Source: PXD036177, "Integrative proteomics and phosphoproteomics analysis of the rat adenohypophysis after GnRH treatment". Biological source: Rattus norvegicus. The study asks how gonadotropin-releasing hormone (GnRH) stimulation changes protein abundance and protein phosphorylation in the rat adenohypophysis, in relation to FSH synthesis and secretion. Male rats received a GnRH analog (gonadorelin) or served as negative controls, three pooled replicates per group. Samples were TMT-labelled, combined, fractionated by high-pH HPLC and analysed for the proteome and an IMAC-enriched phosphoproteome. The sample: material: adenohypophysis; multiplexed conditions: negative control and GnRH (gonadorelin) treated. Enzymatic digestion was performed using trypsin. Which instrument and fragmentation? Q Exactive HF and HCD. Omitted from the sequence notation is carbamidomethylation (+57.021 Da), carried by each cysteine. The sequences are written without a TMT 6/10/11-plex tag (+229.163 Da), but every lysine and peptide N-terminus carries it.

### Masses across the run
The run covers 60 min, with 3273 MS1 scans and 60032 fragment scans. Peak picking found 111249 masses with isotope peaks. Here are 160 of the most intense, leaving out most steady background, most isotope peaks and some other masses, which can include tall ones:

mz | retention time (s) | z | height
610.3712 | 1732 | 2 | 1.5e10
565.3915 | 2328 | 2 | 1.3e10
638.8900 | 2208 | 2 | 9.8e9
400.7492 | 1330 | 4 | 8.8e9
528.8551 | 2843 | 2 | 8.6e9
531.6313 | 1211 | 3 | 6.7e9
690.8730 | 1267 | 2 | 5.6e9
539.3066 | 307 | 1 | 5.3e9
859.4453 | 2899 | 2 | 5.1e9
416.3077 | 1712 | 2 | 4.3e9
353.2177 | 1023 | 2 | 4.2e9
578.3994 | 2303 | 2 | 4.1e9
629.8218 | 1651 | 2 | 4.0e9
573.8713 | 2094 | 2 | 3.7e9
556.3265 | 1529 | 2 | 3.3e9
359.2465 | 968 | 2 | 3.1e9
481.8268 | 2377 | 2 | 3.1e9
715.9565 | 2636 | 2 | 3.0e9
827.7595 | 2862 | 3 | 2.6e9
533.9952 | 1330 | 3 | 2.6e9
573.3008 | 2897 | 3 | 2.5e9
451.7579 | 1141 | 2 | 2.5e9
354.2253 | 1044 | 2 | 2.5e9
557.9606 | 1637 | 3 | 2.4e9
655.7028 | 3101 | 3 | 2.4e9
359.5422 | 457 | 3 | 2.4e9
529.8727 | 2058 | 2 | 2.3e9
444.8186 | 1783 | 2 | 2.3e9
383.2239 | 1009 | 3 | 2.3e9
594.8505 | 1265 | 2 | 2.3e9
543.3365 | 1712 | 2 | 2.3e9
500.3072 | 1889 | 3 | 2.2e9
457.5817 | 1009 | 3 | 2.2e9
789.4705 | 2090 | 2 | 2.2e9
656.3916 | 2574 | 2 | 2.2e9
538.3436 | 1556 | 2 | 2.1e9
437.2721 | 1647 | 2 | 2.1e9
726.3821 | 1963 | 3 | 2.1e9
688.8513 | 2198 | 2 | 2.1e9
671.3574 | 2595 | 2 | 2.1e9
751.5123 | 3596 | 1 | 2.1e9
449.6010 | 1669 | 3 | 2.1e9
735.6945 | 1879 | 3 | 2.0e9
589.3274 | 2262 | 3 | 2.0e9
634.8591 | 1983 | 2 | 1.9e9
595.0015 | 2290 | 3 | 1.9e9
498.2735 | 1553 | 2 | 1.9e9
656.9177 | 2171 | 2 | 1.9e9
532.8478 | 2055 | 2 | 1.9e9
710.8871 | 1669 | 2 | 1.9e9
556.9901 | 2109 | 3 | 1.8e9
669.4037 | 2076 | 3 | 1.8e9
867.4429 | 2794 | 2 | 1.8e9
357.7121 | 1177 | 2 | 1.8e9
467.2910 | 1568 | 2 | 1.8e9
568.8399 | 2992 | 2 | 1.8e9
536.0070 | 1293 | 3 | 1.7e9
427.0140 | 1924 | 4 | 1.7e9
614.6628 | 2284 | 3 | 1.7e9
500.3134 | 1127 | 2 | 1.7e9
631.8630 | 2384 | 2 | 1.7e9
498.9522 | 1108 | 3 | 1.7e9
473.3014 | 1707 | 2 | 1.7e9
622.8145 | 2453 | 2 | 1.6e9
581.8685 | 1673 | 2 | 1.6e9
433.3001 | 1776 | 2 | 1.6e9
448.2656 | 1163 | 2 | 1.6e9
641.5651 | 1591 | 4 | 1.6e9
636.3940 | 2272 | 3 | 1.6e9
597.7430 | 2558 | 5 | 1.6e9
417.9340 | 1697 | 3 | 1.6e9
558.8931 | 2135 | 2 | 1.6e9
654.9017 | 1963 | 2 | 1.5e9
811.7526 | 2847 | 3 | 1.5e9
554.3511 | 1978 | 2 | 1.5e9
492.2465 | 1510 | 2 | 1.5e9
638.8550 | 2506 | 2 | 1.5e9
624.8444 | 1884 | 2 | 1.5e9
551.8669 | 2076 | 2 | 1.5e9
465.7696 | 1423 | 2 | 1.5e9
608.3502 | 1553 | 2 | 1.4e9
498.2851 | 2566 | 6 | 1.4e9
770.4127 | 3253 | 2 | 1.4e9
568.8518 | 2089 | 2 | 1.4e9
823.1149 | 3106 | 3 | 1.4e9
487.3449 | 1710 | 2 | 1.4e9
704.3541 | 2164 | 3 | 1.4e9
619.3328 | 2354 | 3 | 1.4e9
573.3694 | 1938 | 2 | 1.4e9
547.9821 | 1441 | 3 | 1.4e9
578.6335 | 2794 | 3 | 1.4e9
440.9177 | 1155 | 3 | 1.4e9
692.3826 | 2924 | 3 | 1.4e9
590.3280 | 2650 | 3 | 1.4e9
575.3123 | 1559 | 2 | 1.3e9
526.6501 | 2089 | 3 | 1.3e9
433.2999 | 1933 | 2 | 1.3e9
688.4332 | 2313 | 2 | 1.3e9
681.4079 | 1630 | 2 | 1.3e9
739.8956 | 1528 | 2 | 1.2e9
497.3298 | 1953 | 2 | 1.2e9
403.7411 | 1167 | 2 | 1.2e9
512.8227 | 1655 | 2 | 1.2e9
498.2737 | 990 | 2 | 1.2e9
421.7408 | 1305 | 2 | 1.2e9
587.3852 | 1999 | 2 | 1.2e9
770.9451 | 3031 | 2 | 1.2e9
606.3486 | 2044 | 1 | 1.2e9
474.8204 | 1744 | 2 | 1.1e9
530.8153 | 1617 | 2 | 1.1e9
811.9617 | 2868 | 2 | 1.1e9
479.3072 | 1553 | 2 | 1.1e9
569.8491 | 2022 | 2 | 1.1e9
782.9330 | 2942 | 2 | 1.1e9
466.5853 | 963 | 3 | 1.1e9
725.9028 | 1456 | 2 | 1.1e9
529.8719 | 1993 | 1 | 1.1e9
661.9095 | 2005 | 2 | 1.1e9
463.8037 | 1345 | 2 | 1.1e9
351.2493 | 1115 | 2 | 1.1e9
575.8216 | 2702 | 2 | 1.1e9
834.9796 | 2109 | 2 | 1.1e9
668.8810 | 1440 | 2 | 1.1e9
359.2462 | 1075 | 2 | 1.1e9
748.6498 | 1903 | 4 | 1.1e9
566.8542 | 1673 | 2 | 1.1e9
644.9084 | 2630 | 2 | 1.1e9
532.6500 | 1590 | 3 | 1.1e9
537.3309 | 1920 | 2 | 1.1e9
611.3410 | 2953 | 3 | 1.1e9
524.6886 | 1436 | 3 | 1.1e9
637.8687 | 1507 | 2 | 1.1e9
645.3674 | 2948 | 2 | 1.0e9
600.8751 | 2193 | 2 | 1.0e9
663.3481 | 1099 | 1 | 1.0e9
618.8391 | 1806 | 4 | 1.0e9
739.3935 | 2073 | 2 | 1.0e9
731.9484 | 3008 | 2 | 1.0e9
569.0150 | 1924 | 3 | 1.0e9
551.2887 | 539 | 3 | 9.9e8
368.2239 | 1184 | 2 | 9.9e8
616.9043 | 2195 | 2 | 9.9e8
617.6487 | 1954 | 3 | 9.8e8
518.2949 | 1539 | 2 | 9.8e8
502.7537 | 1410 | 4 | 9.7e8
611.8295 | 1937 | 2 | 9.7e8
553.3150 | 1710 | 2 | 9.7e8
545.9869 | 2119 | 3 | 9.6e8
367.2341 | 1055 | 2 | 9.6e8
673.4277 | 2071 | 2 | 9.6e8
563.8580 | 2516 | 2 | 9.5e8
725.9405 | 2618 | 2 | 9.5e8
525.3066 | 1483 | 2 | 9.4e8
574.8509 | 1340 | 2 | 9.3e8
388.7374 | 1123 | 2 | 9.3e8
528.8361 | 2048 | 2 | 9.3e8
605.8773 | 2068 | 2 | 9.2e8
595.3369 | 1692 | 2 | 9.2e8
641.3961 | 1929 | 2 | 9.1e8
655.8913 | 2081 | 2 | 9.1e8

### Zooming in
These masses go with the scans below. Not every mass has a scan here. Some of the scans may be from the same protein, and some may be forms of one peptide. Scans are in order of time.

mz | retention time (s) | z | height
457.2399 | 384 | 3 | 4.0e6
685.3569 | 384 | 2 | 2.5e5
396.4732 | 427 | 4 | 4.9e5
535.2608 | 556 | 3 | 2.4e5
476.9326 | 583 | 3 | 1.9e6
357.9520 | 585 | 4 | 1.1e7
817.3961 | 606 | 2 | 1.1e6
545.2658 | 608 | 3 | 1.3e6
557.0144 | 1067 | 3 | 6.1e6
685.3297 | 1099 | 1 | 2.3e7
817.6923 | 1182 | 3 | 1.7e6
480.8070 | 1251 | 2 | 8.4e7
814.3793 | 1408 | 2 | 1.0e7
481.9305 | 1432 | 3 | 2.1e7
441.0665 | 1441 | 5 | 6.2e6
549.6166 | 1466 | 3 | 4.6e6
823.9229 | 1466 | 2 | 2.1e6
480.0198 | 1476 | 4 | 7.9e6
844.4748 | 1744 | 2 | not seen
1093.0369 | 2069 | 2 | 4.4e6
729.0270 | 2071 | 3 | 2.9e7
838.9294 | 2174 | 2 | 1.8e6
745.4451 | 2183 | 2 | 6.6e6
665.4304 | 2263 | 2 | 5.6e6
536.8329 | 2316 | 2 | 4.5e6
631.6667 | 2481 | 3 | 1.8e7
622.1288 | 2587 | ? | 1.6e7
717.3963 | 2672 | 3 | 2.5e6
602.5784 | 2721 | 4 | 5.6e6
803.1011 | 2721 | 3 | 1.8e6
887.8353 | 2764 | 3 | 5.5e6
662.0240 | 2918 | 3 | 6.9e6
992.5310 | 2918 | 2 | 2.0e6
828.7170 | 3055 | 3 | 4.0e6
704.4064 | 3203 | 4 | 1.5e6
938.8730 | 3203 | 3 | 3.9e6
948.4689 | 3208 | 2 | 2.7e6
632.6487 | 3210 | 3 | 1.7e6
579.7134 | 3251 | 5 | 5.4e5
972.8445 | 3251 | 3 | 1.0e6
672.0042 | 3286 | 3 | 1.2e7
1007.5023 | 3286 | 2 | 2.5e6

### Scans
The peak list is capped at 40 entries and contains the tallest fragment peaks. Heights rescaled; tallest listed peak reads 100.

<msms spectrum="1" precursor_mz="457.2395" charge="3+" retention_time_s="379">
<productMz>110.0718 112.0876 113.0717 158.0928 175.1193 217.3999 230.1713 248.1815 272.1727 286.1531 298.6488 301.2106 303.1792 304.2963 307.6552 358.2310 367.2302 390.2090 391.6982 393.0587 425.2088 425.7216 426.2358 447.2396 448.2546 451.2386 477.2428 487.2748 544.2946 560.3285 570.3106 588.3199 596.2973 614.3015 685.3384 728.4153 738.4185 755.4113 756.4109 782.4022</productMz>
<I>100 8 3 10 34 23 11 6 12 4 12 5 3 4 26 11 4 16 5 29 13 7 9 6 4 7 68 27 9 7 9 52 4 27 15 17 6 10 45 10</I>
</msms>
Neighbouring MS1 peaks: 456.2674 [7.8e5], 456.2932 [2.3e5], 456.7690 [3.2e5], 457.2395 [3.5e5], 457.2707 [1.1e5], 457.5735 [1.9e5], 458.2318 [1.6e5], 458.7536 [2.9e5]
Matches:
1. AGETPAHSSAGR 99%
Fragment annotation: 110.0718 [imm H]; 477.2428 [y5]; 588.3199 [b4]; 756.4109 [b6]; 175.1193 [y1]; 487.2748 [b3]; 614.3015 [y6]; 307.6552 [y6++]; 728.4153 [a6]; 390.2090 [y4]; 685.3384 [y7]; 298.6488 [y6-H2O++]; 230.1713 [tag ion]; 358.2310 [b2]; 782.4022 [y8]; 158.0928 [y1-NH3]; 570.3106 [b4-H2O]; 112.0876 [imm R-NH3]; 451.2386 [precursor-H2O+++]; 560.3285 [a4]; 447.2396 [b7++]; 301.2106 [b1]; 391.6982 [y8++]; 596.2973 [y6-H2O]; 286.1531 [y3-NH3]; 303.1792 [y3]

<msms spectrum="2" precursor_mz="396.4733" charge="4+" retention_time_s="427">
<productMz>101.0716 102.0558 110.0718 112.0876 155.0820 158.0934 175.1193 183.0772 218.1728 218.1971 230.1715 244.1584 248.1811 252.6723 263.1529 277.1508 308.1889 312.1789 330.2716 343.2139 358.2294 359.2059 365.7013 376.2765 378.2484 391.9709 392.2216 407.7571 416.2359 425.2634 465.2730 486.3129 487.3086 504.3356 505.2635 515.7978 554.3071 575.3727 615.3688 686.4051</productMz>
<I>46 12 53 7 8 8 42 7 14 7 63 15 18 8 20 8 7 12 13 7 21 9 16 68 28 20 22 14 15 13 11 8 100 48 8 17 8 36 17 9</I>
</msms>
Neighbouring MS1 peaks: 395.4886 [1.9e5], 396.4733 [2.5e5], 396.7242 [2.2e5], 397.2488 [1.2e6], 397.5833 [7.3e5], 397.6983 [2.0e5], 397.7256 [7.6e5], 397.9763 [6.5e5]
Matches:
1. EGHTDGKPQR 99%
Fragment annotation: 230.1715 [tag ion]; 110.0718 [imm H]; 101.0716 [imm Q]; 175.1193 [y1]; 392.2216 [precursor-NH3++++]; 391.9709 [precursor-H2O++++]; 515.7978 [y7++]; 416.2359 [b2]; 407.7571 [y5++]; 102.0558 [imm E]; 465.2730 [y6++]; 277.1508 [b3++]; 158.0934 [y1-NH3]; 112.0876 [imm R-NH3]

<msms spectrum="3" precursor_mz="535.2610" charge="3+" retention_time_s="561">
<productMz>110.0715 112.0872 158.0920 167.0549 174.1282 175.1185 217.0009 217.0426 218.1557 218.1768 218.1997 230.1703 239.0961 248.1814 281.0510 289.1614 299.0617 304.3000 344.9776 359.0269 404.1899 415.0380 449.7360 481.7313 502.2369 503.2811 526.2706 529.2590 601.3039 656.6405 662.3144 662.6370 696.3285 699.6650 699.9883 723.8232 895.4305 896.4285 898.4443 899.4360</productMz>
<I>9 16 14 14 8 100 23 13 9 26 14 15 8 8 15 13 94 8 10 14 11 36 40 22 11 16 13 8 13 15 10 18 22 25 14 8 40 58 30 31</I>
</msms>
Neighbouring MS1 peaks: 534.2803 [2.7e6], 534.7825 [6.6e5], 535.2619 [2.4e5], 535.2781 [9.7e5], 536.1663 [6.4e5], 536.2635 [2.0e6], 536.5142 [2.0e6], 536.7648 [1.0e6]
Matches: none found

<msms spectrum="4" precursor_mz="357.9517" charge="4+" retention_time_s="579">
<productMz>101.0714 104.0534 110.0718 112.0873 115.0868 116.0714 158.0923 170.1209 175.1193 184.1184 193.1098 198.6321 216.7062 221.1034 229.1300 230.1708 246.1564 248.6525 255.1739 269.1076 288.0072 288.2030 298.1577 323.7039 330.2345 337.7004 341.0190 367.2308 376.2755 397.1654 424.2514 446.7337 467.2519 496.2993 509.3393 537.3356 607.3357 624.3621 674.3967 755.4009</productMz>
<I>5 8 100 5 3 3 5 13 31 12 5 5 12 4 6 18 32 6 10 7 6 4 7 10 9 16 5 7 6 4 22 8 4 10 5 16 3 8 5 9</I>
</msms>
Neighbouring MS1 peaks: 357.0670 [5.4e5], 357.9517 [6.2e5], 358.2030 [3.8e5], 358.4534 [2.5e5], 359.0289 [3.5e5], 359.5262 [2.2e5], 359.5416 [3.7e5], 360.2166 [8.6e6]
Matches:
1. HGIHMQHIAR 99%
Fragment annotation: 110.0718 [imm H]; 246.1564 [y2]; 175.1193 [y1]; 424.2514 [b2]; 230.1708 [tag ion]; 537.3356 [b3]; 337.7004 [b4++]; 184.1184 [b1++]; 496.2993 [y4]; 755.4009 [y6]; 104.0534 [imm M]; 624.3621 [y5]; 446.7337 [y7++]; 269.1076 [internal HM]; 298.1577 [y7+++]; 367.2308 [b1]; 248.6525 [y4++]; 229.1300 [y2-NH3]; 112.0873 [imm R-NH3]; 509.3393 [a3]; 158.0923 [y1-NH3]; 101.0714 [imm Q]; 674.3967 [b4]; 467.2519 [b6++]; 397.1654 [internal HMQ]; 607.3357 [y5-NH3]

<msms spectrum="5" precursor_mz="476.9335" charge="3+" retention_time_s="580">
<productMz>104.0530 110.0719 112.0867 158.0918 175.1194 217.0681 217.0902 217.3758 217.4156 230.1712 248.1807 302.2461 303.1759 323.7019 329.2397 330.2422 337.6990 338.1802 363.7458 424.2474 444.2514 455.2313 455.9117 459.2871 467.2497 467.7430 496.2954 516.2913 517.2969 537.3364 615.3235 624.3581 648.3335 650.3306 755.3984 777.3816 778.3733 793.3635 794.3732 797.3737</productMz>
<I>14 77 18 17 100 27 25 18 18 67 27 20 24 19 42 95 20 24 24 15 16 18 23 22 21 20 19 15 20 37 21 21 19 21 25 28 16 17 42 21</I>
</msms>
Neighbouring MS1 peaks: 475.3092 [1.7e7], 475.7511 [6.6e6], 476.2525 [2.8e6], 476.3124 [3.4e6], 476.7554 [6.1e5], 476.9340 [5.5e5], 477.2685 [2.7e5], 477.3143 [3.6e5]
Same neutral mass as scan 4, at another charge and at about the same time. The peaks in common include that scan's b2, b3, b4++, b6++, y1, y4, y5 and y6.
Matches:
1. HGIHMQHIAR 99%
Fragment annotation: 175.1194 [y1]; 110.0719 [imm H]; 230.1712 [tag ion]; 537.3364 [b3]; 755.3984 [y6]; 624.3581 [y5]; 467.2497 [b6++]; 337.6990 [b4++]; 496.2954 [y4]; 112.0867 [imm R-NH3]; 158.0918 [y1-NH3]; 424.2474 [b2]; 104.0530 [imm M]

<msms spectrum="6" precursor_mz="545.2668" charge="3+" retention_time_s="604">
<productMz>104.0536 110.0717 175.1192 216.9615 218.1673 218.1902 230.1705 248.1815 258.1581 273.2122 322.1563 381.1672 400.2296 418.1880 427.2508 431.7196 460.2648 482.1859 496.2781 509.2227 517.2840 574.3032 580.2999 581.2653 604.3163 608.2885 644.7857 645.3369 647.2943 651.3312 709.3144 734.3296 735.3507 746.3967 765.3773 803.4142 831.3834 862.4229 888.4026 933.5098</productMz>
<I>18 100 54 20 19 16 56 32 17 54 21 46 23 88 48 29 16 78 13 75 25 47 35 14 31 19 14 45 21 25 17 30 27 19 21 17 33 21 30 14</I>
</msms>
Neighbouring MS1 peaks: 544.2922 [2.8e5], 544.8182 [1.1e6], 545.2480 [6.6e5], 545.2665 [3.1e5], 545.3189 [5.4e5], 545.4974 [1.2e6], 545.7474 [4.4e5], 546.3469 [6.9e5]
Matches:
1. TENATGPSSCPQR 99%
Fragment annotation: 230.1705 [tag ion]; 175.1192 [y1]; 574.3032 [b3]; 645.3369 [b4]; 831.3834 [y7]; 734.3296 [y6]; 888.4026 [y8]; 400.2296 [y3]; 647.2943 [y5]; 746.3967 [b5]; 803.4142 [b6]; 460.2648 [b2]
Apparently also in the isolation window: EASSM[Oxidation]HCMHPNCKD (4+), giving 517.2840 [b3]; 604.3163 [b4]; 651.3312 [y3]; 765.3773 [y4]

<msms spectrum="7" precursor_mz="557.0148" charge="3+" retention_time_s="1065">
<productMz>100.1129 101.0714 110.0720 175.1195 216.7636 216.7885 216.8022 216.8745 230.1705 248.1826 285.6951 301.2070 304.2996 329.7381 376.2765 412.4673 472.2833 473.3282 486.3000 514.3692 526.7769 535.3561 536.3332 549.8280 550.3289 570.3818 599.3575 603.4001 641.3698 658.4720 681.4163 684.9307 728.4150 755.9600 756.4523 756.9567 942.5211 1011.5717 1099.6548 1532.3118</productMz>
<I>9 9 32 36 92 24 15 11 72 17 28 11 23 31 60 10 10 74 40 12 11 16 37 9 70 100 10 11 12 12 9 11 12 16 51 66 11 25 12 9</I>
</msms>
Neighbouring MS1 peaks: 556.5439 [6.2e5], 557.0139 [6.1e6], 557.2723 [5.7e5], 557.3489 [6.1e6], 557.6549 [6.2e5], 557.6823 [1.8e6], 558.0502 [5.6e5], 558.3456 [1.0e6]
Matches:
1. AKPSEQPPK 99%
Fragment annotation: 570.3818 [y3]; 473.3282 [y2]; 230.1705 [tag ion]; 550.3289 [b6++]; 376.2765 [y1]; 486.3000 [b5++]; 329.7381 [b2++]; 285.6951 [y3++]; 1011.5717 [y7]; 658.4720 [b2]; 1099.6548 [b6]; 301.2070 [b1]; 681.4163 [y4-NH3]; 101.0714 [imm Q]

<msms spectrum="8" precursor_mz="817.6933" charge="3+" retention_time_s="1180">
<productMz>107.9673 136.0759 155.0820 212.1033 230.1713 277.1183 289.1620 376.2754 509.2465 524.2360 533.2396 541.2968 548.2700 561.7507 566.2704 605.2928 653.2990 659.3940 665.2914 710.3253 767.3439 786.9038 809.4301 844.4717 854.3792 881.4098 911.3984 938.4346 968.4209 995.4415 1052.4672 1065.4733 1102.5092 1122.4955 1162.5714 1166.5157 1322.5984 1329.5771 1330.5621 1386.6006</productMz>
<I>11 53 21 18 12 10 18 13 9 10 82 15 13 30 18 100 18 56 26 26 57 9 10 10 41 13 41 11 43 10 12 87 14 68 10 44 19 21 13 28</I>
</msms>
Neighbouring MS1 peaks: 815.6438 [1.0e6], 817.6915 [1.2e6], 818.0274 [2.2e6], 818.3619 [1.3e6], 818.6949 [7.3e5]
Matches:
1. NM[Oxidation]GGP[Oxidation]YGGGNYGPGGSGGSGGYGGR 75%
Fragment annotation: 605.2928 [b4]; 1065.4733 [y13]; 533.2396 [y13++]; 1122.4955 [y14]; 767.3439 [y9]; 136.0759 [imm Y]; 1166.5157 [b10]; 968.4209 [y12]; 911.3984 [y11]; 854.3792 [y10]; 561.7507 [y14++]; 1386.6006 [b12]; 710.3253 [y8]; 1329.5771 [b11]; 155.0820 [internal GP]; 1322.5984 [b12-CH4SO]; 566.2704 [y6]; 289.1620 [y3]; 212.1033 [internal GPG]; 653.2990 [y7]; 541.2968 [b4-CH4SO]; 1102.5092 [b10-CH4SO]; 548.2700 [b3]; 881.4098 [b6]; 230.1713 [tag ion]; 1052.4672 [b9]; 938.4346 [b7]; 277.1183 [internal P[Oxidation]Y]; 524.2360 [y13-H2O++]; 995.4415 [b8]; 509.2465 [y5]

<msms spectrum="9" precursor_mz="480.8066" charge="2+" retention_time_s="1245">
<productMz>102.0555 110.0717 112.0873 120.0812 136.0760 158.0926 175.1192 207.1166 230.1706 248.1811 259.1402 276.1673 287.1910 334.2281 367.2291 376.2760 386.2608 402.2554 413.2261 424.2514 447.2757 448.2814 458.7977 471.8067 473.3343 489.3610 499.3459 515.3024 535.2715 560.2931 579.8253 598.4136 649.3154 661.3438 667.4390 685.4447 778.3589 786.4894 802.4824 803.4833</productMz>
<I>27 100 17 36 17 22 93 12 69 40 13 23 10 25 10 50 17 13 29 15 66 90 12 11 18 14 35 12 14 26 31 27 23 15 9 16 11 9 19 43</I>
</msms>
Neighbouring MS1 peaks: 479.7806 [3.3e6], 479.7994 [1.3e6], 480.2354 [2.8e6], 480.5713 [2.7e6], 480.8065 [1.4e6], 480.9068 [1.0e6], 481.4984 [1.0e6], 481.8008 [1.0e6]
Matches:
1. GVIVSTR 99%
Fragment annotation: 175.1192 [y1]; 230.1706 [tag ion]; 499.3459 [b3]; 598.4136 [b4]; 276.1673 [y2]; 158.0926 [y1-NH3]; 386.2608 [b2]; 112.0873 [imm R-NH3]; 685.4447 [b5]; 259.1402 [y2-NH3]; 287.1910 [b1]; 667.4390 [b5-H2O]; 786.4894 [b6]

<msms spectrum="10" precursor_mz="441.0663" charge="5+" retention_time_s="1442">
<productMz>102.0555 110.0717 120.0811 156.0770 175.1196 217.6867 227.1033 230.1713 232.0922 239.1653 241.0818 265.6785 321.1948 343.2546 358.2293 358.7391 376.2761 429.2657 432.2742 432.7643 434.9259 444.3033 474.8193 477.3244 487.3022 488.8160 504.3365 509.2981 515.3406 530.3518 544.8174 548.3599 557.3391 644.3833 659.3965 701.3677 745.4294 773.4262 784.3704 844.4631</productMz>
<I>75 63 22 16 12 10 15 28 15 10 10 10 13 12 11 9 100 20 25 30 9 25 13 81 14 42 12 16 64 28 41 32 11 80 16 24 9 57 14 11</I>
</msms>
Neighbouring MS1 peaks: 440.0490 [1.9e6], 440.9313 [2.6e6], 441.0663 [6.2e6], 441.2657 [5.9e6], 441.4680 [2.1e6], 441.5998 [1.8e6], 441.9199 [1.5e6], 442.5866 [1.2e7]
Matches:
1. KEFLHAQEEVKR 99%
Fragment annotation: 102.0555 [imm E]; 110.0717 [imm H]; 488.8160 [b4++]; 544.8174 [y7++]; 230.1713 [tag ion]; 432.2742 [b3++]; 120.0811 [imm F]; 509.2981 [y6++]; 175.1196 [y1]; 358.7391 [b2++]
Apparently also in the isolation window: ITAEEATK (3+), giving 376.2761 [y1]; 444.3033 [b2]; 477.3244 [y2]; 515.3406 [b3]; 548.3599 [y3]; 644.3833 [b4]; 773.4262 [b5]; 844.4631 [b6]

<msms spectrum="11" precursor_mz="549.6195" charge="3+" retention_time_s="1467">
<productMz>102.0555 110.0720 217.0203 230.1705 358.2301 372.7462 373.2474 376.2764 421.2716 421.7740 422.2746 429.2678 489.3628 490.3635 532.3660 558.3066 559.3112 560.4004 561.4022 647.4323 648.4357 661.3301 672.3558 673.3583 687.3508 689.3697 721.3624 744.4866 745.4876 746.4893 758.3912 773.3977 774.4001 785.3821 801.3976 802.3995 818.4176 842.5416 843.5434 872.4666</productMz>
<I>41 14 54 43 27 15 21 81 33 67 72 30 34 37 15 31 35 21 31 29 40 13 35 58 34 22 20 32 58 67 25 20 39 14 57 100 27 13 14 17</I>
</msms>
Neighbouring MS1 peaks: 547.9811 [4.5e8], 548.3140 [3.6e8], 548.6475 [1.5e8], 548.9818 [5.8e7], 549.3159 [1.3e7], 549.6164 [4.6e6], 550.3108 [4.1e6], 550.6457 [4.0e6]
Matches:
1. EAAADAAPGPSASFR 90%
Fragment annotation: 801.3976 [y8-NH3]; 230.1705 [tag ion]; 102.0555 [imm E]; 687.3508 [b5]; 818.4176 [y8]; 758.3912 [b6]; 721.3624 [y7]

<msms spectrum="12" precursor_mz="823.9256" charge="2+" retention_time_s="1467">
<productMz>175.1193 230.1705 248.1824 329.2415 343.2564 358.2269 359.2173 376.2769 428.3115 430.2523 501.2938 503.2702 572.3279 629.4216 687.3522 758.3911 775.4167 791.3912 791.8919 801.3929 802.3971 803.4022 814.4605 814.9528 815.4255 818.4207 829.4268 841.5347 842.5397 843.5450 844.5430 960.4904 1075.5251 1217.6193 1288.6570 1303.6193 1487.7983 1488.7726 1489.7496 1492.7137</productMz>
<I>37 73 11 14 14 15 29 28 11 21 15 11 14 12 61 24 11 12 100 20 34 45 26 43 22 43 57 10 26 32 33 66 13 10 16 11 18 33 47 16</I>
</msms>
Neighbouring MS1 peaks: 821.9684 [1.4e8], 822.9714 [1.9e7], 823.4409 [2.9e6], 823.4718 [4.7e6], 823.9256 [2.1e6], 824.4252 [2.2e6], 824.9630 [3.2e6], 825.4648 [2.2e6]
The same neutral mass as scan 11, at another charge and at about the same time. The peaks in common include that scan's b5, b6 and y8.
Matches:
1. EAAADAAPGPSASFR 99%
Fragment annotation: 230.1705 [tag ion]; 960.4904 [y10]; 687.3522 [b5]; 829.4268 [b7]; 818.4207 [y8]; 175.1193 [y1]; 359.2173 [b1]; 758.3911 [b6]; 815.4255 [precursor-NH3++]; 430.2523 [b2]; 801.3929 [y8-NH3]; 1288.6570 [y14]; 501.2938 [b3]; 572.3279 [b4]; 1075.5251 [y11]; 1217.6193 [y13]

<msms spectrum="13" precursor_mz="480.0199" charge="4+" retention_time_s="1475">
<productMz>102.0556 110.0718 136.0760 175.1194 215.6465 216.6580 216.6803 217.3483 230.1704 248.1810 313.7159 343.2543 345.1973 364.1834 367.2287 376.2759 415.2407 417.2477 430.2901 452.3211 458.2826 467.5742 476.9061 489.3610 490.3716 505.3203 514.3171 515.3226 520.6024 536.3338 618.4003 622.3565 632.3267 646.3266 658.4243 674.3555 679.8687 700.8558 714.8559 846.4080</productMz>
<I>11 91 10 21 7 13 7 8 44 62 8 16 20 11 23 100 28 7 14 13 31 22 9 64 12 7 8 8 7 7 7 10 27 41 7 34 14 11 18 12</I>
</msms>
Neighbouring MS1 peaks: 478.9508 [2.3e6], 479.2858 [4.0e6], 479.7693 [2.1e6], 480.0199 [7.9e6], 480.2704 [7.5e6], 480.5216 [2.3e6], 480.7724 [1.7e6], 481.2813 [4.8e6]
Matches:
1. DLTYDPPTLLELAAR 35%
2. IDESHPSFSAQLK 20%
Fragment annotation, taking the likeliest candidate: 230.1704 [tag ion]; 458.2826 [b2]; 175.1194 [y1]; 345.1973 [b1]; 679.8687 [y12++]; 430.2901 [a2]; 102.0556 [imm E]; 136.0760 [imm Y]; 215.6465 [y4++]

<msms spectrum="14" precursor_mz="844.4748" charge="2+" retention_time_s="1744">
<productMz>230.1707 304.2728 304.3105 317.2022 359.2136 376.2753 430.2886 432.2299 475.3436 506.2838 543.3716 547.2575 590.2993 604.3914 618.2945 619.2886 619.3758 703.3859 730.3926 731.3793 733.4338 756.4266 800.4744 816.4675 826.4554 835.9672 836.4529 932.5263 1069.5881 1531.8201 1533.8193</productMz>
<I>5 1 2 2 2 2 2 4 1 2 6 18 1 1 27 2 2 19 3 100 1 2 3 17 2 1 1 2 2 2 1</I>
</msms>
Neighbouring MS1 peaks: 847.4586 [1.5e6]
Matches:
1. EFLHAQEEVK 90%
Fragment annotation: 230.1707 [tag ion]; 932.5263 [y6]; 376.2753 [y1]; 1069.5881 [y7]; 756.4266 [b4]; 359.2136 [b1]; 619.3758 [b3]; 506.2838 [b2]; 835.9672 [precursor-NH3++]; 733.4338 [y4]; 604.3914 [y3]; 475.3436 [y2]

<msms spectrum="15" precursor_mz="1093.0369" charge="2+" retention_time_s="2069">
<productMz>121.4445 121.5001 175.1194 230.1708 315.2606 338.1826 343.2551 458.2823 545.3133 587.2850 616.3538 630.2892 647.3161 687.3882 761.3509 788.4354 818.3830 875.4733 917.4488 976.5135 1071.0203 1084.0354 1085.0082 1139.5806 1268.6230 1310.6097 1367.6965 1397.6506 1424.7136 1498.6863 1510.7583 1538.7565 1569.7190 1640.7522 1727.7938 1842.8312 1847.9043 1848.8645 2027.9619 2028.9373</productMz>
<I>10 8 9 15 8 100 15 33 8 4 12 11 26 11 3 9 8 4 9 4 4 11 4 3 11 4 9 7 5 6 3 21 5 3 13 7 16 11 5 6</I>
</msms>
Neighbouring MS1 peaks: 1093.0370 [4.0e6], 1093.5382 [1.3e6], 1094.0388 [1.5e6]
Matches:
1. IDSAATSTYEVGNPPDYR 99%
Fragment annotation: 338.1826 [y2]; 458.2823 [b2]; 647.3161 [y5]; 1538.7565 [b13]; 1847.9043 [b16]; 230.1708 [tag ion]; 343.2551 [b1]; 1727.7938 [y16]; 616.3538 [b4]; 1268.6230 [b10]; 1084.0354 [precursor-H2O++]; 687.3882 [b5]; 630.2892 [y5-NH3]; 175.1194 [y1]; 917.4488 [y8]; 1367.6965 [b11]; 788.4354 [b6]; 545.3133 [b3]; 818.3830 [y7]; 315.2606 [a1]; 1842.8312 [y17]; 1397.6506 [y12]; 1498.6863 [y13]; 1569.7190 [y14]; 1424.7136 [b12]; 976.5135 [b8]; 875.4733 [b7]; 1310.6097 [y11]; 1139.5806 [b9]; 1640.7522 [y15]; 761.3509 [y6]; 1510.7583 [a13]

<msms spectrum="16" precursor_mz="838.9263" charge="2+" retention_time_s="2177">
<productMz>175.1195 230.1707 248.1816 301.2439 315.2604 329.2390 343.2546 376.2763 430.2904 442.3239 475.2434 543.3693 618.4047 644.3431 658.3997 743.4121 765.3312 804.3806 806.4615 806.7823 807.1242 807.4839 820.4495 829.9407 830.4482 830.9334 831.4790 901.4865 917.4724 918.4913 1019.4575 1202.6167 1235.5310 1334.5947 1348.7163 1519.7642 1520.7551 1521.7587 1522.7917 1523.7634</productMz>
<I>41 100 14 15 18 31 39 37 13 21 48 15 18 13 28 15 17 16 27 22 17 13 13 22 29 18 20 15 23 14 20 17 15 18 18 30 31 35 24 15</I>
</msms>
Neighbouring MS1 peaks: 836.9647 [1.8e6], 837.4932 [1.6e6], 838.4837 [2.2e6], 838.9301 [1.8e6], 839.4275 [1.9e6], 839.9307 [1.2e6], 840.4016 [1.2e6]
Matches:
1. LVTDENVSDNWR 99%
Fragment annotation: 230.1707 [tag ion]; 475.2434 [y3]; 175.1195 [y1]; 343.2546 [b1]; 658.3997 [b4]; 442.3239 [b2]; 1019.4575 [y8]; 315.2604 [a1]; 1334.5947 [y11]; 1202.6167 [b9]; 543.3693 [b3]; 901.4865 [b6]; 1235.5310 [y10]

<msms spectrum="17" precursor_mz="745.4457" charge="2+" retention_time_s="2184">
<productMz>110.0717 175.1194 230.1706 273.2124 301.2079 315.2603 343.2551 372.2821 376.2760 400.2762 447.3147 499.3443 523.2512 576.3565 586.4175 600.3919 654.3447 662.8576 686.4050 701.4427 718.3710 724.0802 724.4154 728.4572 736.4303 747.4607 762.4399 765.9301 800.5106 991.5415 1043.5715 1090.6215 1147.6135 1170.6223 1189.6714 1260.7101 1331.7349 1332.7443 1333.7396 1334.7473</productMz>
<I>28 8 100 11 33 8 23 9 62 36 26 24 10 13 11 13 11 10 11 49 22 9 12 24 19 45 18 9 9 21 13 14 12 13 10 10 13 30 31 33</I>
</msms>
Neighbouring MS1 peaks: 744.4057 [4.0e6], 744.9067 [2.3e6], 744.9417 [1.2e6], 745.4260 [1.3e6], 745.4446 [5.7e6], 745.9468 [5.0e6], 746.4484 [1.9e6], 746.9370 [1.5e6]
Matches:
1. AVVTQWEAK 99%
Fragment annotation: 230.1706 [tag ion]; 376.2760 [y1]; 400.2762 [b2]; 301.2079 [b1]; 447.3147 [y2]; 499.3443 [b3]; 728.4572 [b5]; 991.5415 [y6]; 762.4399 [y4]; 1043.5715 [b7]; 576.3565 [y3]; 600.3919 [b4]; 273.2124 [a1]; 1189.6714 [y8]; 372.2821 [a2]

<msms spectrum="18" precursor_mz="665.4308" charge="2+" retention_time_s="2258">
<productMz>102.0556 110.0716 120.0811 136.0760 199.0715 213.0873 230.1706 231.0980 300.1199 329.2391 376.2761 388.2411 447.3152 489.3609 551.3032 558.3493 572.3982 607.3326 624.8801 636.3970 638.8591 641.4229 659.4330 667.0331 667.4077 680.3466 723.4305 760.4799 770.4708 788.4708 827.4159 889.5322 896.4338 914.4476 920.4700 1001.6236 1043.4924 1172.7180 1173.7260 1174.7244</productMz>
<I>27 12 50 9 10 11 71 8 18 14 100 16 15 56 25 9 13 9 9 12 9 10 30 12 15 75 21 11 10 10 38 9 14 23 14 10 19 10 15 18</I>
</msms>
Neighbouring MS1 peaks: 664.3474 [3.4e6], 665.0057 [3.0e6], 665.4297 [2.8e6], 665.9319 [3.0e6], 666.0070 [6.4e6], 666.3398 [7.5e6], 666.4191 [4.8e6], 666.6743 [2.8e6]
Matches:
1. VLQAELAK 99%
Fragment annotation: 376.2761 [y1]; 230.1706 [tag ion]; 102.0556 [imm E]; 447.3152 [y2]; 329.2391 [b1]; 760.4799 [y5]; 1001.6236 [y7]; 770.4708 [b5]; 641.4229 [b4]

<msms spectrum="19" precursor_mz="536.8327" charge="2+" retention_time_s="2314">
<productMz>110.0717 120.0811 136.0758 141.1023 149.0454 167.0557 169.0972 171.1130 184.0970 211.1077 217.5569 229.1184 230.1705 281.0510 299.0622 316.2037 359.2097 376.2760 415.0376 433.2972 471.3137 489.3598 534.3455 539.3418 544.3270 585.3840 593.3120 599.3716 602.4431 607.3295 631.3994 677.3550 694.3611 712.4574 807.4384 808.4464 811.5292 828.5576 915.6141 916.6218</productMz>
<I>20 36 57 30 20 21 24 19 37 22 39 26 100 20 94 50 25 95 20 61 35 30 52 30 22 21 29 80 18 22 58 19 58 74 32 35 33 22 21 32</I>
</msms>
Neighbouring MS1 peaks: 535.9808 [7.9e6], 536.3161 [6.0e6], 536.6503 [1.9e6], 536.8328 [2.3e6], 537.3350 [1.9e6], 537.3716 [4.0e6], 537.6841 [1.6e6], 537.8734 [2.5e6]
Matches: unidentified

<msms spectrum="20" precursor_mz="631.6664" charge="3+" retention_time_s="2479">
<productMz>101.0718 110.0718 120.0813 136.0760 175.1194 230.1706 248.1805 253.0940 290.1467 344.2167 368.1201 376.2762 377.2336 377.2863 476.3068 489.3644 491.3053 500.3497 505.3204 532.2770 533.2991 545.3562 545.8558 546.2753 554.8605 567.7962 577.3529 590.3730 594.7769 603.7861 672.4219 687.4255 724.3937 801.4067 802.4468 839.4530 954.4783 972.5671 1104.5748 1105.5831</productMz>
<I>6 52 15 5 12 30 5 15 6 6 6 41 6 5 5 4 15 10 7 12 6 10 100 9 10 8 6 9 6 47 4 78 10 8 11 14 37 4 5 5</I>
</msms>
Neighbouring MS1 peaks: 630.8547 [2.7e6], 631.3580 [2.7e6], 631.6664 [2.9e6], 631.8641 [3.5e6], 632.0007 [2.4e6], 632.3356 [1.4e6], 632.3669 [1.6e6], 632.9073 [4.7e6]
Matches:
1. FVTFDDHDPVDK 99%
Fragment annotation: 687.4255 [y4]; 110.0718 [imm H]; 603.7861 [b8++]; 376.2762 [y1]; 954.4783 [b6]; 230.1706 [tag ion]; 491.3053 [y2]; 253.0940 [internal DH]; 120.0813 [imm F]; 839.4530 [b5]; 802.4468 [y5]; 546.2753 [b7++]; 590.3730 [y3]; 368.1201 [internal DDH]; 577.3529 [b3]; 344.2167 [y4++]; 594.7769 [b8-H2O++]; 476.3068 [b2]

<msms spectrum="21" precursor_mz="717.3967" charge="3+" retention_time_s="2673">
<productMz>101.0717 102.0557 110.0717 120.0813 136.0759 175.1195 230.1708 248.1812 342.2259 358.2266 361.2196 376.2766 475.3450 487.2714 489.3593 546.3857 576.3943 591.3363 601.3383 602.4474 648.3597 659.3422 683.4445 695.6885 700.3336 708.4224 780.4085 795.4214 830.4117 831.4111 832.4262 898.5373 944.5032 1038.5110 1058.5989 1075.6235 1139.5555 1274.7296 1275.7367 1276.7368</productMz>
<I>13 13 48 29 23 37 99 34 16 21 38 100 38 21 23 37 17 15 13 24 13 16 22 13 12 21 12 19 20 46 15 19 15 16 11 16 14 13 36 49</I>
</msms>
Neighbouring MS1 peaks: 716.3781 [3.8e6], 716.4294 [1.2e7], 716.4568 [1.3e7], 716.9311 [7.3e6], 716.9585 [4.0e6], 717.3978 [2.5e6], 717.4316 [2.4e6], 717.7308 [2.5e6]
Matches:
1. VFDGFQDTISQHAVK 99%
Fragment annotation: 376.2766 [y1]; 230.1708 [tag ion]; 110.0717 [imm H]; 475.3450 [y2]; 546.3857 [y3]; 120.0813 [imm F]; 683.4445 [y4]; 795.4214 [b5]; 898.5373 [y6]; 342.2259 [y4++]; 1038.5110 [b7]; 591.3363 [b3]; 1139.5555 [b8]; 648.3597 [b4]; 101.0717 [imm Q]; 780.4085 [y12++]

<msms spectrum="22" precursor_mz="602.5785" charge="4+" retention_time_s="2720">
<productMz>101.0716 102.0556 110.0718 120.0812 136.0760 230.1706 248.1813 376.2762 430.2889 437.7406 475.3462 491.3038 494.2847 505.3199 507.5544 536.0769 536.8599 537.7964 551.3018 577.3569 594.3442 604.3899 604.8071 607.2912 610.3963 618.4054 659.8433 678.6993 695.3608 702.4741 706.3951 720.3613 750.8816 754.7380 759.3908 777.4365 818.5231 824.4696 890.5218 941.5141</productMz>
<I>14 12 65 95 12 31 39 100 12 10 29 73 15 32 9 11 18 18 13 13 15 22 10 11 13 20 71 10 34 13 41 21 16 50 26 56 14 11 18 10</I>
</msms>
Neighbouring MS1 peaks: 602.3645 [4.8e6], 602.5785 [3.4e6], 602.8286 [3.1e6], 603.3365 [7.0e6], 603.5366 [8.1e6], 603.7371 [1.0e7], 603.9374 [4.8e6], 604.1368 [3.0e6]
Matches:
1. TVFEALQAPACHENLVK and a sodium ion in place of a proton (+21.982 Da), position not fixed by the fragments 90%
Fragment annotation: 376.2762 [y1]; 120.0812 [imm F]; 659.8433 [y9++]; 110.0718 [imm H]; 777.4365 [b5]; 706.3951 [b4]; 695.3608 [y10++]; 230.1706 [tag ion]; 475.3462 [y2]; 759.3908 [y11++]; 890.5218 [b6]; 750.8816 [y11-NH3++]; 101.0716 [imm Q]; 577.3569 [b3]; 702.4741 [y4]; 102.0556 [imm E]; 430.2889 [b2]

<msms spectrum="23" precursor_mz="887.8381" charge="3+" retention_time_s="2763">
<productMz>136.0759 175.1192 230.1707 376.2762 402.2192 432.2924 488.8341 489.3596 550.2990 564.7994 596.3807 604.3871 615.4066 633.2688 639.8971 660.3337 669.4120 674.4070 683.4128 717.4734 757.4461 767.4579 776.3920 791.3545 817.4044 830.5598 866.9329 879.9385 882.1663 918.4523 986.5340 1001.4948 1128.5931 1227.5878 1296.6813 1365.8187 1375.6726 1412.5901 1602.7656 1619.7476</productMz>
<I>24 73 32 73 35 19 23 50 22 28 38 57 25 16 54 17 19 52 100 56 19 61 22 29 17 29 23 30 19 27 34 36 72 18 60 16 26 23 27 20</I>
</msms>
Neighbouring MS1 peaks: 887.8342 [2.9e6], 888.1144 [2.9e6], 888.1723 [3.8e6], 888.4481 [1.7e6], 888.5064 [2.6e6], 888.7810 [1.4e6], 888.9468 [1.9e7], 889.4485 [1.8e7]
Matches:
1. KYLLSQSSPAPLTAAEEELR 90%
Fragment annotation: 683.4128 [b8++]; 175.1192 [y1]; 1128.5931 [y10]; 767.4579 [b10++]; 1296.6813 [y12]; 639.8971 [b7++]; 674.4070 [b8-H2O++]; 596.3807 [b6++]; 230.1707 [tag ion]; 564.7994 [y10++]; 918.4523 [y8]; 136.0759 [imm Y]; 488.8341 [b4++]; 432.2924 [b3++]; 882.1663 [precursor-NH3+++]; 817.4044 [y7]; 1365.8187 [b8]

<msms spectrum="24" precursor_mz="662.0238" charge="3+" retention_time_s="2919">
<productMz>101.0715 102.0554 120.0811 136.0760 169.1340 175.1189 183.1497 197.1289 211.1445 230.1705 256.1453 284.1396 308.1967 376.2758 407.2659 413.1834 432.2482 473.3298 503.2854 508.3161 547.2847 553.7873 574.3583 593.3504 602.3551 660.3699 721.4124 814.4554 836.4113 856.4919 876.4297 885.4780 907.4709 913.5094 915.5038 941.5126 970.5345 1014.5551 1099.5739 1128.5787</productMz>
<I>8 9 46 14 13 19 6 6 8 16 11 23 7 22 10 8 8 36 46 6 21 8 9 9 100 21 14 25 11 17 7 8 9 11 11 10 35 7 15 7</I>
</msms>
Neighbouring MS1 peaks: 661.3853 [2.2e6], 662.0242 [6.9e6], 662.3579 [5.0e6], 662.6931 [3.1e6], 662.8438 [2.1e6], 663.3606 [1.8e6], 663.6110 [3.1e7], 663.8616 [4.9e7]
Matches:
1. AMAVPWEGGPVLSAVDR 99%
Fragment annotation: 602.3551 [b4]; 503.2854 [b3]; 970.5345 [y10]; 284.1396 [internal PW]; 660.3699 [y6]; 547.2847 [y5]; 175.1189 [y1]; 856.4919 [y8]; 230.1705 [tag ion]; 1099.5739 [y11]; 169.1340 [internal VP-CO]; 256.1453 [internal PW-CO]; 913.5094 [y9]; 102.0554 [imm E]; 574.3583 [a4]; 413.1834 [internal PWE]; 432.2482 [b2]; 885.4780 [b6]; 1128.5787 [b9]; 197.1289 [internal VP]

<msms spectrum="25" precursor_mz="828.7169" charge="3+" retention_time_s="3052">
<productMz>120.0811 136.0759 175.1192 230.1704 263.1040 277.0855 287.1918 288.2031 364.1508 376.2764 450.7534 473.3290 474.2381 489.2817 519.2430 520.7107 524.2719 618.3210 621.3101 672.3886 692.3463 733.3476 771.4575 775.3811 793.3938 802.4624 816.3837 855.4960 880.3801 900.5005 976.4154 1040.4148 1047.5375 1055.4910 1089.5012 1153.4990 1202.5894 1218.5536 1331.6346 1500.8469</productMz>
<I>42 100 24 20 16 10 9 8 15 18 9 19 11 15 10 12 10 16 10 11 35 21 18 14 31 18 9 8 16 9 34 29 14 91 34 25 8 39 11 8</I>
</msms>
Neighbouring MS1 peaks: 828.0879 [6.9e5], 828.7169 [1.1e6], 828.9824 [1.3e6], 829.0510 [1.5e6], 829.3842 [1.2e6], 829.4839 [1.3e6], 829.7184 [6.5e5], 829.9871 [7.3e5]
Matches:
1. EDFATFDYILCM[Oxidation]DESNLR 99%
Fragment annotation: 136.0759 [imm Y]; 1055.4910 [b7]; 120.0811 [imm F]; 1218.5536 [b8]; 692.3463 [b4]; 976.4154 [y8-CH4SO]; 1089.5012 [y9-CH4SO]; 793.3938 [b5]; 1040.4148 [y8]; 1153.4990 [y9]; 175.1192 [y1]; 733.3476 [y6]; 230.1704 [tag ion]; 880.3801 [y7]; 618.3210 [y5]; 263.1040 [internal DF]; 364.1508 [internal TFD]; 489.2817 [y4]; 775.3811 [b5-H2O]; 520.7107 [y8++]; 1331.6346 [b9]; 474.2381 [b2]; 621.3101 [b3]; 816.3837 [y7-CH4SO]; 288.2031 [y2]; 1202.5894 [y10-CH4SO]

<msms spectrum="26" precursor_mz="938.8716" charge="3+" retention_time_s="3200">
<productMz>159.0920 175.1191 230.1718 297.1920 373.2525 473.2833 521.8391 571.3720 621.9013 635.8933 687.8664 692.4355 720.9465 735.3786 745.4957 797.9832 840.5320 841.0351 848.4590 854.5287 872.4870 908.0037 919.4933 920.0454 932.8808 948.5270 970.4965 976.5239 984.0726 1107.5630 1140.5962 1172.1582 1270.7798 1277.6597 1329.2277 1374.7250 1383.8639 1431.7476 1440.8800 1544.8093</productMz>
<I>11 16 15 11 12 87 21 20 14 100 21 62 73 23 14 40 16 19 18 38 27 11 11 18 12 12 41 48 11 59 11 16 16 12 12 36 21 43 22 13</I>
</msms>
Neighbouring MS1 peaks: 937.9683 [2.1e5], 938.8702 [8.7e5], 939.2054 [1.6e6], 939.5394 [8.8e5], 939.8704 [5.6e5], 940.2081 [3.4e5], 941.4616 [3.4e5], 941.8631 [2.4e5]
Matches:
1. TGKPLSVELGPGIMGAIFDGIQR 99%
Fragment annotation: 635.8933 [b8++]; 473.2833 [y4]; 720.9465 [b10++]; 692.4355 [b9++]; 1107.5630 [y10]; 976.5239 [y9]; 1431.7476 [y14]; 797.9832 [b12++]; 854.5287 [b13++]; 1374.7250 [y13]; 735.3786 [y6]; 1440.8800 [b10]; 1383.8639 [b9]; 521.8391 [b6++]; 687.8664 [y13++]; 571.3720 [b7++]; 848.4590 [y7]; 920.0454 [b14++]; 1270.7798 [b8]; 175.1191 [y1]; 230.1718 [tag ion]; 745.4957 [b3]; 373.2525 [b3++]; 1277.6597 [y12]; 984.0726 [b16++]; 919.4933 [y8]

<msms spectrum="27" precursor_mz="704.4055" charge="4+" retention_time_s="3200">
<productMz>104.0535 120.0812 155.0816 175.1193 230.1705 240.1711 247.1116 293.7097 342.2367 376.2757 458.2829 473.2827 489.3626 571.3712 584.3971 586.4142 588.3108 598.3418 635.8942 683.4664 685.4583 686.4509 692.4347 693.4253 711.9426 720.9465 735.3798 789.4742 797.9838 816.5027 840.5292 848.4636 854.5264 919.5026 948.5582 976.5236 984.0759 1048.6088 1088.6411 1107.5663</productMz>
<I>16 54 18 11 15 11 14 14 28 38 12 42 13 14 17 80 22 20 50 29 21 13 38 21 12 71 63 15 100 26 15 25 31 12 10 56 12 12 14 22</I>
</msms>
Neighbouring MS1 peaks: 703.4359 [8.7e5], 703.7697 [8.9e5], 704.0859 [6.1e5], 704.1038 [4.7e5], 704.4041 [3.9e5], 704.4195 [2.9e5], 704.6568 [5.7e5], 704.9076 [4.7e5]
The same neutral mass as scan 26, in a different charge state and at about the same time. The peaks in common include scan 26's b16++, y1, y4, y6, y7, y8, y9 and y10.
Matches:
1. TGKPLSVELGPGIMGAIFDGIQR 99%
Fragment annotation: 797.9838 [b12++]; 720.9465 [b10++]; 735.3798 [y6]; 976.5236 [y9]; 120.0812 [imm F]; 635.8942 [b8++]; 473.2827 [y4]; 692.4347 [b9++]; 854.5264 [b13++]; 848.4636 [y7]; 1107.5663 [y10]; 588.3108 [y5]; 155.0816 [internal GP]; 104.0535 [imm M]; 789.4742 [b12-NH3++]; 230.1705 [tag ion]; 571.3712 [b7++]; 711.9426 [b10-H2O++]; 919.5026 [y8]; 984.0759 [b16++]; 175.1193 [y1]; 948.5582 [b15++]

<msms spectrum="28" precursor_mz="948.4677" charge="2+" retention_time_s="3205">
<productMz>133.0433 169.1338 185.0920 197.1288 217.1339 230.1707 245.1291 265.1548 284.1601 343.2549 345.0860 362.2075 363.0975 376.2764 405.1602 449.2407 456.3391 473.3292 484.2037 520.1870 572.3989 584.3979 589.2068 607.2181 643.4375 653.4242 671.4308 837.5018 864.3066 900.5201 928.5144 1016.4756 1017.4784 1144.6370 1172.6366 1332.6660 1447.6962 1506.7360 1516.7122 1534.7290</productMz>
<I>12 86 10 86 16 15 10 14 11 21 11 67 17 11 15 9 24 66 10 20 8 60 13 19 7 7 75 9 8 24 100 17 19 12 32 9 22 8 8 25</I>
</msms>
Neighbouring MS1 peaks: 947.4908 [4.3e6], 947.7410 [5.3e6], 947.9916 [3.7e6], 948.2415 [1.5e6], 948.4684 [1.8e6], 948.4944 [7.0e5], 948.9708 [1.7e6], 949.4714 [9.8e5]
Matches:
1. LLQSPCPFCDSPVF 99%
Fragment annotation: 928.5144 [b6]; 169.1338 [internal PV-CO]; 197.1288 [internal PV]; 671.4308 [b4]; 362.2075 [y3]; 584.3979 [b3]; 1172.6366 [b8]; 1534.7290 [b11]; 456.3391 [b2]; 900.5201 [a6]; 1447.6962 [b10]; 343.2549 [b1]; 520.1870 [internal PFCD]; 607.2181 [internal PFCDS]; 363.0975 [internal CDS]; 217.1339 [internal PF-CO]; 230.1707 [tag ion]; 405.1602 [internal CPF]; 265.1548 [y2]; 133.0433 [imm C(cam)]; 1144.6370 [a8]; 345.0860 [internal CDS-H2O]; 284.1601 [internal SPV]; 245.1291 [internal PF]; 185.0920 [internal SP]; 449.2407 [y4]; 1332.6660 [b9]; 1516.7122 [b11-H2O]; 1506.7360 [a11]; 643.4375 [a4]; 653.4242 [b4-H2O]

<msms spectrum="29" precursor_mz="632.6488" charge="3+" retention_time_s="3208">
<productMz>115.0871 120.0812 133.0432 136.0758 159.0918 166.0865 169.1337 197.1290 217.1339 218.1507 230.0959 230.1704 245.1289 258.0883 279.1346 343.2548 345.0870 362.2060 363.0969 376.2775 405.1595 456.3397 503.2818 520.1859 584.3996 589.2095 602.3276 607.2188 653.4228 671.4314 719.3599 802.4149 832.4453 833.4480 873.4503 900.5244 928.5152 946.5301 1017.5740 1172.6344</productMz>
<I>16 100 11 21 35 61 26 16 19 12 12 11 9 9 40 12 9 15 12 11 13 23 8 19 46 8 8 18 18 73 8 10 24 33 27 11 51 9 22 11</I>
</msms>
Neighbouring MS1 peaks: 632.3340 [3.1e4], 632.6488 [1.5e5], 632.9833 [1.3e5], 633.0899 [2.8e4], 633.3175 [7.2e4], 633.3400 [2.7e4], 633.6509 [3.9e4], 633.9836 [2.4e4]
Same neutral mass as scan 28, at another charge and at about the same time. Shared peaks include that scan's b1, b2, b3, b4, b6, b8 and y3.
Matches:
1. LLQSPCPFCDSPVF 99%
Fragment annotation: 120.0812 [imm F]; 671.4314 [b4]; 166.0865 [y1]; 928.5152 [b6]; 584.3996 [b3]; 169.1337 [internal PV-CO]; 456.3397 [b2]; 520.1859 [internal PFCD]; 217.1339 [internal PF-CO]; 607.2188 [internal PFCDS]; 653.4228 [b4-H2O]; 197.1290 [internal PV]; 362.2060 [y3]; 405.1595 [internal CPF]; 363.0969 [internal CDS]; 343.2548 [b1]; 900.5244 [a6]; 230.1704 [tag ion]; 1172.6344 [b8]; 133.0432 [imm C(cam)]; 345.0870 [internal CDS-H2O]; 245.1289 [internal PF]

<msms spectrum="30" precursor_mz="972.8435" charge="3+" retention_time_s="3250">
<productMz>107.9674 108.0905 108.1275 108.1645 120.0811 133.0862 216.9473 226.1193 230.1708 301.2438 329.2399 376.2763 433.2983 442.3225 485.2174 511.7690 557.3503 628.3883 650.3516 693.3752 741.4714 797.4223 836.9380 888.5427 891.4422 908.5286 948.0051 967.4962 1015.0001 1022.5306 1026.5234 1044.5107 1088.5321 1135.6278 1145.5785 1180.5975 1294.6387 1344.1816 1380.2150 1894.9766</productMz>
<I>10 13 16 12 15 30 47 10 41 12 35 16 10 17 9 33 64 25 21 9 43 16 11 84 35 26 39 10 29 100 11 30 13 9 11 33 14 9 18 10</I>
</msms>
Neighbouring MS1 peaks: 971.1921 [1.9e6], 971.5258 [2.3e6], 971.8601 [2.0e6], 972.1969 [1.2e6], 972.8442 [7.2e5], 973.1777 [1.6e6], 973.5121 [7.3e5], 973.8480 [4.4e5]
Matches: unassigned

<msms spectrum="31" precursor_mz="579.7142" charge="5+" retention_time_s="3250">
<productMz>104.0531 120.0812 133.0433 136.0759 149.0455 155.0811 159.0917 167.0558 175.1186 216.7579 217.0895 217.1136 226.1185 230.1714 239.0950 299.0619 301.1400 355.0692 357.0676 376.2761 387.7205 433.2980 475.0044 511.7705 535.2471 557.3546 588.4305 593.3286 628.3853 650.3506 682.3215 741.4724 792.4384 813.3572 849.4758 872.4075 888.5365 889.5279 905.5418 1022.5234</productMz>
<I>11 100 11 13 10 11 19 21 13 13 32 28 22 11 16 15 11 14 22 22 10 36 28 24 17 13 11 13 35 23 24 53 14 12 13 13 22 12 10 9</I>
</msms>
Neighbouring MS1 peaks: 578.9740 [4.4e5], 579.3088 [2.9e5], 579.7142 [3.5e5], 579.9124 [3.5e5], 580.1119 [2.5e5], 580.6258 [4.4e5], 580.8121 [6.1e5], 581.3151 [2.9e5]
Matches:
1. VLDALFPCVQGGTTAIPGAFGCGK 90%
Fragment annotation: 120.0812 [imm F]; 741.4724 [b5]; 433.2980 [y2]; 628.3853 [b4]; 511.7705 [y8++]; 650.3506 [y4]; 888.5365 [b6]; 376.2761 [y1]; 226.1185 [internal PGA]; 557.3546 [b3]; 593.3286 [y3]; 155.0811 [internal PG]; 230.1714 [tag ion]; 133.0433 [imm C(cam)]; 1022.5234 [y8]

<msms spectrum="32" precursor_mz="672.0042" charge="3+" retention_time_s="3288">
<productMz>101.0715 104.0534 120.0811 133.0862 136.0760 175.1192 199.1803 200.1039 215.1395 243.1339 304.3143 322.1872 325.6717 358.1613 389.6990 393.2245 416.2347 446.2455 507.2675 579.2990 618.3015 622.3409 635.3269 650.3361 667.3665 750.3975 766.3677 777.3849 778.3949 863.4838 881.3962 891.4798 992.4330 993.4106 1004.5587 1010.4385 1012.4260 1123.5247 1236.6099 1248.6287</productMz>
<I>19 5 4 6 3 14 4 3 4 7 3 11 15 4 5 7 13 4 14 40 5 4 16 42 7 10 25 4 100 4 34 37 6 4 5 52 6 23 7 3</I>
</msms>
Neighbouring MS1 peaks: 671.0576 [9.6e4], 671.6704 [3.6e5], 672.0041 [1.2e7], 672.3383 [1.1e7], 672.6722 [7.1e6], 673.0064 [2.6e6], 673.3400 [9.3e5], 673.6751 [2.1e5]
Matches:
1. ADYAQLLEDMQNAFR 99%
Fragment annotation: 778.3949 [b5]; 1010.4385 [y8]; 650.3361 [b4]; 579.2990 [b3]; 891.4798 [b6]; 881.3962 [y7]; 766.3677 [y6]; 1123.5247 [y9]; 101.0715 [imm Q]; 635.3269 [y5]; 507.2675 [y4]; 175.1192 [y1]; 416.2347 [b2]; 322.1872 [y2]; 750.3975 [a5]; 1236.6099 [y10]; 243.1339 [internal LE]; 393.2245 [y3]; 992.4330 [y8-H2O]; 618.3015 [y5-NH3]; 1004.5587 [b7]; 104.0534 [imm M]; 358.1613 [internal LED]; 215.1395 [internal LE-CO]; 863.4838 [a6]; 120.0811 [imm F]; 993.4106 [y8-NH3]; 622.3409 [a4]; 200.1039 [internal AQ]; 1248.6287 [b9]; 136.0760 [imm Y]

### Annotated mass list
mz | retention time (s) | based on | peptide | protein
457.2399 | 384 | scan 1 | AGETPAHSSAGR | Washc2
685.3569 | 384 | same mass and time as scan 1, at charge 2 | AGETPAHSSAGR | Washc2
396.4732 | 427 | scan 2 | EGHTDGKPQR | Washc2
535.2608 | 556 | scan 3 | unknown | -
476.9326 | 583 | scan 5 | HGIHMQHIAR | Acp1
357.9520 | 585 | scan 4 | HGIHMQHIAR | Acp1
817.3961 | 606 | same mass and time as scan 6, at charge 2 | TENATGPSSCPQR | Phf12
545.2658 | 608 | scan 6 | TENATGPSSCPQR | Phf12
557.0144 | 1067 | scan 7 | AKPSEQPPK | Washc2
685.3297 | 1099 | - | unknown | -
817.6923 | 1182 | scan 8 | NM[Oxidation]GGP[Oxidation]YGGGNYGPGGSGGSGGYGGR (uncertain) | Hnrnpa2b1, if the peptide is right
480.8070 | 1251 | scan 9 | GVIVSTR | Plrg1
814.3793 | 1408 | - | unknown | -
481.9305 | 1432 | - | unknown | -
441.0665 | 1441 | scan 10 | KEFLHAQEEVKR | Psmc4
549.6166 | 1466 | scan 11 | EAAADAAPGPSASFR | Gtf3c4
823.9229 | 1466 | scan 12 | EAAADAAPGPSASFR | Gtf3c4
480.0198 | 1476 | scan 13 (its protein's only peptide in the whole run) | DLTYDPPTLLELAAR (only a guess) | Lrrc58, if the peptide is right (rests on one peptide)
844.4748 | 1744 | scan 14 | EFLHAQEEVK | Psmc4
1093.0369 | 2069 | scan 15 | IDSAATSTYEVGNPPDYR | Acp1
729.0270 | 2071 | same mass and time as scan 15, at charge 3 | IDSAATSTYEVGNPPDYR | Acp1
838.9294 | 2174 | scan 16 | LVTDENVSDNWR | Acp1
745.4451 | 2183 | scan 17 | AVVTQWEAK | Gkap1
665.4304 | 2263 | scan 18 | VLQAELAK | Gkap1
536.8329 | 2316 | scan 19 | unknown | -
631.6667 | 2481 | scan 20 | FVTFDDHDPVDK | Hnrnpa2b1
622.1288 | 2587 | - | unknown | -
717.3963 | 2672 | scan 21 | VFDGFQDTISQHAVK | Phf12
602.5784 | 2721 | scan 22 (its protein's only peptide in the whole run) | TVFEALQAPACHENLVK with a sodium ion in place of a proton (+21.982 Da) (unlocalised) | Ap2a2 (rests on one peptide)
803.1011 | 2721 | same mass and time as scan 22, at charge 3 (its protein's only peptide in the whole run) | TVFEALQAPACHENLVK and a sodium ion in place of a proton (+21.982 Da), position not fixed by the fragments | Ap2a2 (rests on one peptide)
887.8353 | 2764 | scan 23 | KYLLSQSSPAPLTAAEEELR | Twf1
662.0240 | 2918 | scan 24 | AMAVPWEGGPVLSAVDR | Washc2
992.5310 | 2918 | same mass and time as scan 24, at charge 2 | AMAVPWEGGPVLSAVDR | Washc2
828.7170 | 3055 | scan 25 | EDFATFDYILCM[Oxidation]DESNLR | Acp1
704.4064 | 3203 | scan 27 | TGKPLSVELGPGIMGAIFDGIQR | Atp6v1a
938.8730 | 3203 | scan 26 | TGKPLSVELGPGIMGAIFDGIQR | Atp6v1a
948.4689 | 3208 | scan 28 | LLQSPCPFCDSPVF | Gtf3c4
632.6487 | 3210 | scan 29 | LLQSPCPFCDSPVF | Gtf3c4
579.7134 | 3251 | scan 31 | VLDALFPCVQGGTTAIPGAFGCGK | Atp6v1a
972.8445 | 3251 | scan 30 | unknown | -
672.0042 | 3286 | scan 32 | ADYAQLLEDMQNAFR | Atp6v1a
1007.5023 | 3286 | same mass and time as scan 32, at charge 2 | ADYAQLLEDMQNAFR | Atp6v1a

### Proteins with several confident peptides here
- Scans 1, 2, 7 and 24: 4 peptides of WASH complex subunit 2 (Washc2, Q80X08). These scans cover residues 302-311, 595-603, 1085-1101 and 1140-1151 of its 1328 residues.
- Scans 4, 5, 15, 16 and 25: 4 peptides of Low molecular weight phosphotyrosine protein phosphatase (Acp1, P41498). These scans cover residues 30-59, 67-76 and 81-98 of its 158 residues.
- Scans 6 and 21: 2 peptides of PHD finger protein 12 (Phf12, A6HGZ8). These scans cover residues 337-351 and 604-616 of its 1004 residues.
- Scans 10 and 14: 2 peptides of 26S proteasome regulatory subunit 6B (Psmc4, Q63570). These scans cover residues 70-81 of its 418 residues.
- Scans 11, 12, 28 and 29: 2 peptides of General transcription factor IIIC subunit 4 (Gtf3c4, A0A8I6AGY8). These scans cover residues 30-44 and 805-818 of its 818 residues.
- Scans 17 and 18: 2 peptides of G kinase-anchoring protein 1 (Gkap1, Q5XIG5). These scans cover residues 274-282 and 342-349 of its 366 residues.
- Scans 26, 27, 31 and 32: 3 peptides of V-type proton ATPase catalytic subunit A (Atp6v1a, A0A1W2Q641). These scans cover residues 128-150, 279-302 and 645-659 of its 663 residues.